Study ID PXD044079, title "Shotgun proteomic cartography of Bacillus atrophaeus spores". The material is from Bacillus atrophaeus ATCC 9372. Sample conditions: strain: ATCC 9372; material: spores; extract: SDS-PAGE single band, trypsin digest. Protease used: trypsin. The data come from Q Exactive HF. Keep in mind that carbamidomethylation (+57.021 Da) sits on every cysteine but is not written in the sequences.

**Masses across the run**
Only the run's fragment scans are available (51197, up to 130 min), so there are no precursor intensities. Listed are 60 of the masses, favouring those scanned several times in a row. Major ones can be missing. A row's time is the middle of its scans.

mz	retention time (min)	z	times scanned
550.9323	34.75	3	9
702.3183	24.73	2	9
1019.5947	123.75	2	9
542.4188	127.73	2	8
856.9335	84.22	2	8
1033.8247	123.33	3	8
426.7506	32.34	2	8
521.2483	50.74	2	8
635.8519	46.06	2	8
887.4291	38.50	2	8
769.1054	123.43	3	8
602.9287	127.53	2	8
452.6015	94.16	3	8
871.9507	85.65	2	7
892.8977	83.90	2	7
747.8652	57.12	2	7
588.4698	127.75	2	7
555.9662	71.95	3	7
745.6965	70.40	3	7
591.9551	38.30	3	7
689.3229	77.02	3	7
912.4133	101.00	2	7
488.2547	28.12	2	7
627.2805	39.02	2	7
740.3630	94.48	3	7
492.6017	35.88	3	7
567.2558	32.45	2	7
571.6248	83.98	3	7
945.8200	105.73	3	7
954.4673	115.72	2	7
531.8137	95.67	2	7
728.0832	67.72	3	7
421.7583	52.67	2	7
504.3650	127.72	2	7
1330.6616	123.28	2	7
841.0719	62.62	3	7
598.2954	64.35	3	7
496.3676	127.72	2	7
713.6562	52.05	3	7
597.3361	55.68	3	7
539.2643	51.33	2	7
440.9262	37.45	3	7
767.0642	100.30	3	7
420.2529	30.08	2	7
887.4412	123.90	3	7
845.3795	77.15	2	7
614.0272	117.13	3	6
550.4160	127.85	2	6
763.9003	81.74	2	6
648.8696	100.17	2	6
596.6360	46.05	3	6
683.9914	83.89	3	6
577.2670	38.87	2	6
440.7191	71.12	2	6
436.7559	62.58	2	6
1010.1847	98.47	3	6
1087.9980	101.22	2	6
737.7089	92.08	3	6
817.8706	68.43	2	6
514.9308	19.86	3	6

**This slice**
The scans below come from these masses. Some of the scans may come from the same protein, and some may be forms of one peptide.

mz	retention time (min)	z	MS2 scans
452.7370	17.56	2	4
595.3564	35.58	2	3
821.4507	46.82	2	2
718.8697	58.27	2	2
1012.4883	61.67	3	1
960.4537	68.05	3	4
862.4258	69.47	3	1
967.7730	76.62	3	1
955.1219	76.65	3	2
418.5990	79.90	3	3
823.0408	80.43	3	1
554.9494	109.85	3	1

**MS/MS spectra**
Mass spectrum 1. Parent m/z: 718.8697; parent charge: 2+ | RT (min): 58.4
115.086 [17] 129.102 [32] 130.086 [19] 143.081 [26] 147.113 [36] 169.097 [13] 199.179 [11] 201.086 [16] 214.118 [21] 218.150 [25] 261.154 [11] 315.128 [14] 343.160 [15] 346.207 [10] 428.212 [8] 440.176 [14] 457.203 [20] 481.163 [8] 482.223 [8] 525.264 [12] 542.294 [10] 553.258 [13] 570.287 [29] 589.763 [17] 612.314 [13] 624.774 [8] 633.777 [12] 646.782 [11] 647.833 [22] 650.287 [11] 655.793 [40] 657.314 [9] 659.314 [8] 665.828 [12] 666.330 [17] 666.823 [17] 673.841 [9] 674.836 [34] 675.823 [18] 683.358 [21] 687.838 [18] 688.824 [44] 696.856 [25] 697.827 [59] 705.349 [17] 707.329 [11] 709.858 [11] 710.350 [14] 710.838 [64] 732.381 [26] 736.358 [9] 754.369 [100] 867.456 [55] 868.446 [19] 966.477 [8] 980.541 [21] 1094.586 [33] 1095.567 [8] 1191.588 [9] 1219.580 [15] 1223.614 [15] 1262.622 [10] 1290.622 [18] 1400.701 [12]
Top hit: none found

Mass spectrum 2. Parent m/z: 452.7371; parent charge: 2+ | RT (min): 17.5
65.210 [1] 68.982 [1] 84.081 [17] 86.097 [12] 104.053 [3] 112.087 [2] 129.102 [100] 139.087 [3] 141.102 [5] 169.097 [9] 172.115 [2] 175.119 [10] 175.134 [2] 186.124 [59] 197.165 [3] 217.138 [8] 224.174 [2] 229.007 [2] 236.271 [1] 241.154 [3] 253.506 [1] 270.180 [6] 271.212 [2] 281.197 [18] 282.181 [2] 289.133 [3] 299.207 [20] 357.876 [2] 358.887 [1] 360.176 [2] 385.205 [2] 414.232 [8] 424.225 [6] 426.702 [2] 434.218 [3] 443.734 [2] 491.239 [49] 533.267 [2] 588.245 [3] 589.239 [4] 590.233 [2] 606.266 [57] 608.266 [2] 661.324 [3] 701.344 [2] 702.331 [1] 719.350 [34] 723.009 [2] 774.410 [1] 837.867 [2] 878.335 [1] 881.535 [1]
Top hit: GKLN[Deamidated]GGAMR
Reliability: almost certain
From: Glyceraldehyde-3-phosphate dehydrogenase (BATR1942_14955, A0ABM5M1G9)
Explained peaks: 84.081 [Imm-K-NH3], 86.097 [Imm-L/I], 104.053 [Imm-M], 112.087 [Imm-R-NH3], 169.097 [b2-NH3], 175.119 [y1], 186.124 [b2], 271.212 [a3], 281.197 [b3-H2O], 282.181 [b3-NH3], 289.133 [y2-NH3], 299.207 [b3], 360.176 [y7 2+], 414.232 [b4], 424.225 [y8 2+], 434.218 [y4], 443.734 [precursor-H2O 2+], 491.239 [y5], 589.239 [y6-NH3], 606.266 [y6], 719.350 [y7]

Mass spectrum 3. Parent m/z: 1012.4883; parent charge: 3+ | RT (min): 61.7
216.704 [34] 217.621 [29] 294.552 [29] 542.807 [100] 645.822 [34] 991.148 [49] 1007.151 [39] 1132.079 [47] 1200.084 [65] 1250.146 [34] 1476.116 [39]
Top hit: GMM[Oxidation]TTVHSYTNDQQILDLPHKDYRR
Reliability: less likely
Not ruled out: GM[Oxidation]MTTVHSYTNDQQILDLPHKDYRR (less likely)
Too few site-determining ions to place the modification firmly.
From: Glyceraldehyde-3-phosphate dehydrogenase (BATR1942_14955, A0ABM5M1G9), if the peptide is right
Explained peaks (best match): 542.807 [y8 2+], 991.148 [precursor-CH4SO 3+], 1200.084 [y19 2+]

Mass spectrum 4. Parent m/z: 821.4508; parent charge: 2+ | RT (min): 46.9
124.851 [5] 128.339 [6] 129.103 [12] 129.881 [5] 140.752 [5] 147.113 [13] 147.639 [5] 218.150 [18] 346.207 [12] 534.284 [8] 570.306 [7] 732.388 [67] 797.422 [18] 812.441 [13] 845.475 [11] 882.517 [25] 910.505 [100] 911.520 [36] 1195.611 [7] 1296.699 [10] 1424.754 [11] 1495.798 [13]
Top hit: ARAAAENIIPTSTGAAK
Reliability: highly likely
From: Glyceraldehyde-3-phosphate dehydrogenase (BATR1942_14955, A0ABM5M1G9)
Explained peaks: 129.103 [y1-H2O], 147.113 [y1], 218.150 [y2], 346.207 [y4], 534.284 [y6], 570.306 [b6], 732.388 [y8], 797.422 [b8], 812.441 [precursor-H2O 2+], 845.475 [y9], 882.517 [a9], 910.505 [b9], 1296.699 [b13], 1424.754 [b15], 1495.798 [b16]

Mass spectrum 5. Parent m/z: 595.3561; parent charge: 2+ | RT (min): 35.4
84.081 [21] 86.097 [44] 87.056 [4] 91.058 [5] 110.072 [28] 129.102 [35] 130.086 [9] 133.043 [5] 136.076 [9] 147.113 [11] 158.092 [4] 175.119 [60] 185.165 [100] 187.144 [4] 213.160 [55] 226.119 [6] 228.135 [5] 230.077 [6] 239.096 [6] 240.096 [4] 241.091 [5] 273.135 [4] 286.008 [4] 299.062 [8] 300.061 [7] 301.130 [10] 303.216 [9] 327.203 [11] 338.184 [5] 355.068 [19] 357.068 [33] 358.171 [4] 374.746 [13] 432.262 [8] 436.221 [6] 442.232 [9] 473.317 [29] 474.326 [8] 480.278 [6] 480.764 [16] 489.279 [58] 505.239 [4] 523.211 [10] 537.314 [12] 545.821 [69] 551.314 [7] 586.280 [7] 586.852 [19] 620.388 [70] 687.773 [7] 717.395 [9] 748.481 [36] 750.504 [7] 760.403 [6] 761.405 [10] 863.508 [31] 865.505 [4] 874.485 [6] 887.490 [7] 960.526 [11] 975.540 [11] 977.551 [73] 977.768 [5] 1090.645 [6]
Top hit: VLNDKFGIKR
Reliability: almost certain
From: Glyceraldehyde-3-phosphate dehydrogenase (BATR1942_14955, A0ABM5M1G9)
Explained peaks: 84.081 [Imm-K-NH3], 86.097 [Imm-L/I], 87.056 [Imm-N], 158.092 [y1-NH3], 175.119 [y1], 185.165 [a2], 213.160 [b2], 228.135 [int. LN], 230.077 [int. ND], 303.216 [y2], 327.203 [b3], 358.171 [int. NDK], 374.746 [y6 2+], 432.262 [y7 2+], 442.232 [b4], 473.317 [y4], 480.278 [y8-H2O 2+], 480.764 [y8-NH3 2+], 489.279 [y8 2+], 505.239 [int. NDKF], 537.314 [y9-NH3 2+], 545.821 [y9 2+], 586.852 [precursor-NH3 2+], 620.388 [y5], 717.395 [b6], 748.481 [y6], 863.508 [y7], 887.490 [b8], 960.526 [y8-NH3], 977.551 [y8], 1090.645 [y9]

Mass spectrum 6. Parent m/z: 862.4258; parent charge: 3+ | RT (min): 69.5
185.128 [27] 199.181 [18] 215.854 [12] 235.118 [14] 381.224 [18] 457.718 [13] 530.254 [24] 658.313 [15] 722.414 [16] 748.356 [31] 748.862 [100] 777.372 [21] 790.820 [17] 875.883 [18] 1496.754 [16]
Top hit: RGMMTTVHSYTNDQQILDLPHK
Reliability: about even
From: Glyceraldehyde-3-phosphate dehydrogenase (BATR1942_14955, A0ABM5M1G9), if the peptide is right
Explained peaks: 381.224 [y3], 457.718 [b8 2+], 722.414 [y6], 777.372 [b7], 875.883 [b15 2+]

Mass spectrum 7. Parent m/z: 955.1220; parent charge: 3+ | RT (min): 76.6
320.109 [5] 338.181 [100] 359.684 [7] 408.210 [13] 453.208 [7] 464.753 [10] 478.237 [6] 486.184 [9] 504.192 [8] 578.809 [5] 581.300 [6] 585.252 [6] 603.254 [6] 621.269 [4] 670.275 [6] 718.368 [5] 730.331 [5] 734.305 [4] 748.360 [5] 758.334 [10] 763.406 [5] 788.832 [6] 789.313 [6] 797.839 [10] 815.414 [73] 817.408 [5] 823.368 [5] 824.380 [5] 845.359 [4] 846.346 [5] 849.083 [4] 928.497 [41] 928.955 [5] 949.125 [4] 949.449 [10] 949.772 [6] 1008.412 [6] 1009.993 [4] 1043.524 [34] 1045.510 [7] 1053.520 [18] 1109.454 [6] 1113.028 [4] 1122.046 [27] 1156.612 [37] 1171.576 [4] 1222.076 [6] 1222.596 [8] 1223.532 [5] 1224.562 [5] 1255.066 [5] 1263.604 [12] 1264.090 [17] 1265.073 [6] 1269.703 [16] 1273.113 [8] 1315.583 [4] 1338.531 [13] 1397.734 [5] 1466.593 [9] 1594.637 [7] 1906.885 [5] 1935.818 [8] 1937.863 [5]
Top hit: GMMTTVHSYTNDQQILDLPHKDYR
Reliability: almost certain
From: Glyceraldehyde-3-phosphate dehydrogenase (BATR1942_14955, A0ABM5M1G9)
Explained peaks: 320.109 [b3], 338.181 [y2], 359.684 [y5 2+], 408.210 [y6 2+], 453.208 [y3], 464.753 [y7 2+], 478.237 [int. PHKD], 504.192 [b5-H2O], 578.809 [y9 2+], 581.300 [y4], 603.254 [b6-H2O], 621.269 [b6], 718.368 [y5], 730.331 [a7], 758.334 [b7], 763.406 [y12 2+], 788.832 [b14-H2O 2+], 789.313 [b14-NH3 2+], 797.839 [b14 2+], 815.414 [y6], 845.359 [b8], 928.497 [y7], 949.125 [precursor-H2O 3+], 949.449 [precursor-NH3 3+], 1008.412 [b9], 1009.993 [y16 2+], 1043.524 [y8], 1053.520 [y17 2+], 1109.454 [b10], 1113.028 [y18-H2O 2+], 1122.046 [y18 2+], 1156.612 [y9], 1171.576 [y19 2+], 1223.532 [b11], 1255.066 [b22-NH3 2+], 1263.604 [b22 2+], 1264.090 [y21-NH3 2+], 1269.703 [y10], 1338.531 [b12], 1397.734 [y11], 1466.593 [b13], 1594.637 [b14]

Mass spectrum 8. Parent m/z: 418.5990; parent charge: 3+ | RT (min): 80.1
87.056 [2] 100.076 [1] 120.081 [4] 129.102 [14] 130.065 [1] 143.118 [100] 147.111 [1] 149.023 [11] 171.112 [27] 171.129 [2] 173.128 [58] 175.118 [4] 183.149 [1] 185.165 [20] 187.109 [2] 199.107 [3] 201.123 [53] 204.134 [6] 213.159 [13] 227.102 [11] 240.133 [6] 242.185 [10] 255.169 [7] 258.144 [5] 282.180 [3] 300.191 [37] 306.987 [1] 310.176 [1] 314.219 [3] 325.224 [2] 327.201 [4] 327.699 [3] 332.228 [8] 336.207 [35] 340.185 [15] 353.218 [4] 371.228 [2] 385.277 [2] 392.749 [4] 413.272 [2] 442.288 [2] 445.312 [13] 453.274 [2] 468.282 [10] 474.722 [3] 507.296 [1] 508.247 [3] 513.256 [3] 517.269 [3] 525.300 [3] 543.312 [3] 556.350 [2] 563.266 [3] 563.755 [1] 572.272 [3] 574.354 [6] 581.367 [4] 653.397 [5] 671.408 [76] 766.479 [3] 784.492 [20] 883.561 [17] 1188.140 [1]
Top hit: AVSLVLPELKGK
Reliability: almost certain
From: Glyceraldehyde-3-phosphate dehydrogenase (BATR1942_14955, A0ABM5M1G9)
Explained peaks: 129.102 [y1-H2O], 143.118 [a2], 147.111 [y1], 171.112 [b2], 173.128 [int. SL-CO], 185.165 [int. LV-CO], 187.109 [y2-NH3], 199.107 [int. PE-CO], 201.123 [int. SL], 204.134 [y2], 213.159 [int. LV], 227.102 [int. PE], 240.133 [b3-H2O], 242.185 [int. LK], 258.144 [b3], 282.180 [int. VSL-H2O], 300.191 [int. VSL], 314.219 [y3-H2O], 327.201 [y6-H2O 2+], 332.228 [y3], 336.207 [y6 2+], 340.185 [int. LPE], 353.218 [b4-H2O], 371.228 [b4], 392.749 [y7 2+], 413.272 [int. SLVL], 445.312 [y4], 468.282 [int. PELK], 525.300 [int. PELKG], 574.354 [y5], 653.397 [y6-H2O], 671.408 [y6], 766.479 [y7-H2O], 784.492 [y7], 883.561 [y8]

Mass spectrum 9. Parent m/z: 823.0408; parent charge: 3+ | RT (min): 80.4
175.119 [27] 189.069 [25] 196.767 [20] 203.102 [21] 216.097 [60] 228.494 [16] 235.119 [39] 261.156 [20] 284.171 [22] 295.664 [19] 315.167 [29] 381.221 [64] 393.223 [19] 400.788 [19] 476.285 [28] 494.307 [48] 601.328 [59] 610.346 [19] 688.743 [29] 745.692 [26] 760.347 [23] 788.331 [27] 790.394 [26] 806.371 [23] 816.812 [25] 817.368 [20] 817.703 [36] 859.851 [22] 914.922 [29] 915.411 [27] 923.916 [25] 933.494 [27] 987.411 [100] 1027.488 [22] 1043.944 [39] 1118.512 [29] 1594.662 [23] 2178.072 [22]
Top hit: GMMTTVHSYTNDQQILDLPHK + a calcium ion in place of two protons (+37.947 Da) (site open)
Reliability: about even
From: Glyceraldehyde-3-phosphate dehydrogenase (BATR1942_14955, A0ABM5M1G9), if the peptide is right
Explained peaks: 189.069 [b2], 284.171 [y2], 381.221 [y3], 494.307 [y4], 688.743 [b12 2+], 760.347 [y19 3+], 816.812 [b14 2+], 817.368 [precursor-NH3 3+], 817.703 [precursor-NH3 3+ 13C], 914.922 [y15-H2O 2+], 915.411 [y15-NH3 2+], 923.916 [y15 2+], 987.411 [b17 2+], 1043.944 [b18 2+]

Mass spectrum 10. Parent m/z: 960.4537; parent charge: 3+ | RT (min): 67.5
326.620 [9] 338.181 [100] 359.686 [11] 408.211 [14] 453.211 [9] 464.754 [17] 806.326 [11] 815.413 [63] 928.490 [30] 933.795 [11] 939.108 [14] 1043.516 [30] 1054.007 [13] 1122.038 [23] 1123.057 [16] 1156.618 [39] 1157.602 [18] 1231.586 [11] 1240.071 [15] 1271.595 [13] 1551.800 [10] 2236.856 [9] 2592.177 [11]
Top hit: GMM[Oxidation]TTVHSYTNDQQILDLPHKDYR
Reliability: about even
Not ruled out: GM[Oxidation]MTTVHSYTNDQQILDLPHKDYR (about even)
Too few site-determining ions to place the modification firmly.
From: Glyceraldehyde-3-phosphate dehydrogenase (BATR1942_14955, A0ABM5M1G9)
Explained peaks (best match): 338.181 [y2], 359.686 [y5 2+], 408.211 [y6 2+], 453.211 [y3], 464.754 [y7 2+], 815.413 [y6], 928.490 [y7], 1043.516 [y8], 1122.038 [y18 2+], 1156.618 [y9], 1271.595 [b22 2+]

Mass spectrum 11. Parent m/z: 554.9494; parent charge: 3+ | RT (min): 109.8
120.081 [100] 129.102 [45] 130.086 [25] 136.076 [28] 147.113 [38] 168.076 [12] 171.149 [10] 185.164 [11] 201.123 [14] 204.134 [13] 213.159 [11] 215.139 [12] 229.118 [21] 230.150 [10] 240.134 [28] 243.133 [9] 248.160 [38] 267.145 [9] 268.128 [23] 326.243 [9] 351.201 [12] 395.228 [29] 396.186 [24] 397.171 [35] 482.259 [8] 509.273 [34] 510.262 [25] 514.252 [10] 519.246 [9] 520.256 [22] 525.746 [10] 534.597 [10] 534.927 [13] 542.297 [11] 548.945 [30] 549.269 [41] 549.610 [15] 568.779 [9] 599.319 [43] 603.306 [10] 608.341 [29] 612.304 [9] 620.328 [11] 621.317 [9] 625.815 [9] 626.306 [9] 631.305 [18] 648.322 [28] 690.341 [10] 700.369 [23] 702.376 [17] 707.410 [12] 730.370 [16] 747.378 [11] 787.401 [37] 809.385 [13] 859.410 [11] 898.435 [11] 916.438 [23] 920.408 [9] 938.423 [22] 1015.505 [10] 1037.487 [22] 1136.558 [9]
Top hit: QGVEIVVESTGFFTK with a sodium ion in place of a proton (+21.982 Da); the site is not settled
Reliability: highly likely
From: Glyceraldehyde-3-phosphate dehydrogenase (BATR1942_14955, A0ABM5M1G9)
Explained peaks: 120.081 [Imm-F], 129.102 [y1-H2O], 130.086 [y1-NH3], 147.113 [y1], 168.076 [b2-H2O], 185.164 [int. IV-CO], 201.123 [int. VE-CO], 213.159 [int. IV], 215.139 [int. EI-CO], 229.118 [int. VE], 230.150 [y2-H2O], 243.133 [int. EI], 248.160 [y2], 267.145 [b3-H2O], 268.128 [b3-NH3], 395.228 [y3], 396.186 [b4-H2O], 397.171 [b4-NH3], 509.273 [b5-H2O], 519.246 [y9 2+], 542.297 [y4], 548.945 [precursor-H2O 3+], 549.269 [precursor-NH3 3+], 568.779 [y10 2+], 599.319 [y5], 608.341 [b6-H2O], 700.369 [y6], 707.410 [b7-H2O], 730.370 [y13-H2O 2+], 787.401 [y7], 859.410 [b8-NH3], 920.408 [y8-H2O], 938.423 [y8], 1037.487 [y9], 1136.558 [y10]

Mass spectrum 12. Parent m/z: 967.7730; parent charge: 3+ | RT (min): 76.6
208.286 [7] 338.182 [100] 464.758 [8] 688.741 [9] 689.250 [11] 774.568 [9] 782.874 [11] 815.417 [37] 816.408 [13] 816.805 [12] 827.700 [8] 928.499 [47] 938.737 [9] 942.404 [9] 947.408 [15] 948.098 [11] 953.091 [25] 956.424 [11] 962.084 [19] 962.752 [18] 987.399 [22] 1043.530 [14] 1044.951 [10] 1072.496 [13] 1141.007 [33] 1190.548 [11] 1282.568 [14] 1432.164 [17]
Top hit: GMMTTVHSYTNDQQILDLPHKDYR and a potassium ion in place of a proton (+37.956 Da), position not fixed by the fragments
Reliability: about even
From: Glyceraldehyde-3-phosphate dehydrogenase (BATR1942_14955, A0ABM5M1G9), if the peptide is right
Explained peaks: 338.182 [y2], 464.758 [y7 2+], 688.741 [b12 2+], 815.417 [y6], 816.805 [b14 2+], 928.499 [y7], 962.084 [precursor-NH3 3+], 987.399 [b17 2+], 1043.530 [y8], 1072.496 [y17 2+], 1141.007 [y18 2+], 1190.548 [y19 2+], 1282.568 [b22 2+]

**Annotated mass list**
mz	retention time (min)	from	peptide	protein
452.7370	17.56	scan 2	GKLN[Deamidated]GGAMR	Glyceraldehyde-3-phosphate dehydrogenase (A0ABM5M1G9)
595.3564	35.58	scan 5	VLNDKFGIKR	Glyceraldehyde-3-phosphate dehydrogenase (A0ABM5M1G9)
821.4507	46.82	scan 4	ARAAAENIIPTSTGAAK	Glyceraldehyde-3-phosphate dehydrogenase (A0ABM5M1G9)
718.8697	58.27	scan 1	unlabelled	-
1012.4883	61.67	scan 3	GMM[Oxidation]TTVHSYTNDQQILDLPHKDYRR (only a guess)	Glyceraldehyde-3-phosphate dehydrogenase (A0ABM5M1G9), if the peptide is right
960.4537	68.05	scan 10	GMM[Oxidation]TTVHSYTNDQQILDLPHKDYR (site uncertain)	Glyceraldehyde-3-phosphate dehydrogenase (A0ABM5M1G9)
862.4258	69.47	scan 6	RGMMTTVHSYTNDQQILDLPHK (uncertain)	Glyceraldehyde-3-phosphate dehydrogenase (A0ABM5M1G9), if the peptide is right
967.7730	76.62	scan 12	GMMTTVHSYTNDQQILDLPHKDYR with a potassium ion in place of a proton (+37.956 Da) (unlocalised) (only a guess)	Glyceraldehyde-3-phosphate dehydrogenase (A0ABM5M1G9), if the peptide is right
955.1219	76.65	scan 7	GMMTTVHSYTNDQQILDLPHKDYR	Glyceraldehyde-3-phosphate dehydrogenase (A0ABM5M1G9)
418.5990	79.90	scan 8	AVSLVLPELKGK	Glyceraldehyde-3-phosphate dehydrogenase (A0ABM5M1G9)
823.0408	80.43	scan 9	GMMTTVHSYTNDQQILDLPHK with a calcium ion in place of two protons (+37.947 Da) (unlocalised) (only a guess)	Glyceraldehyde-3-phosphate dehydrogenase (A0ABM5M1G9), if the peptide is right
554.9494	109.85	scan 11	QGVEIVVESTGFFTK + a sodium ion in place of a proton (+21.982 Da) (site open)	Glyceraldehyde-3-phosphate dehydrogenase (A0ABM5M1G9)

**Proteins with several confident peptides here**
- Scans 2, 4, 5, 7, 8, 10 and 11: 6 peptides of Glyceraldehyde-3-phosphate dehydrogenase (BATR1942_14955, A0ABM5M1G9). These scans cover residues 88-102, 163-196 and 198-233 of its 335 residues. Scans 3, 6, 9 and 12 may belong here too.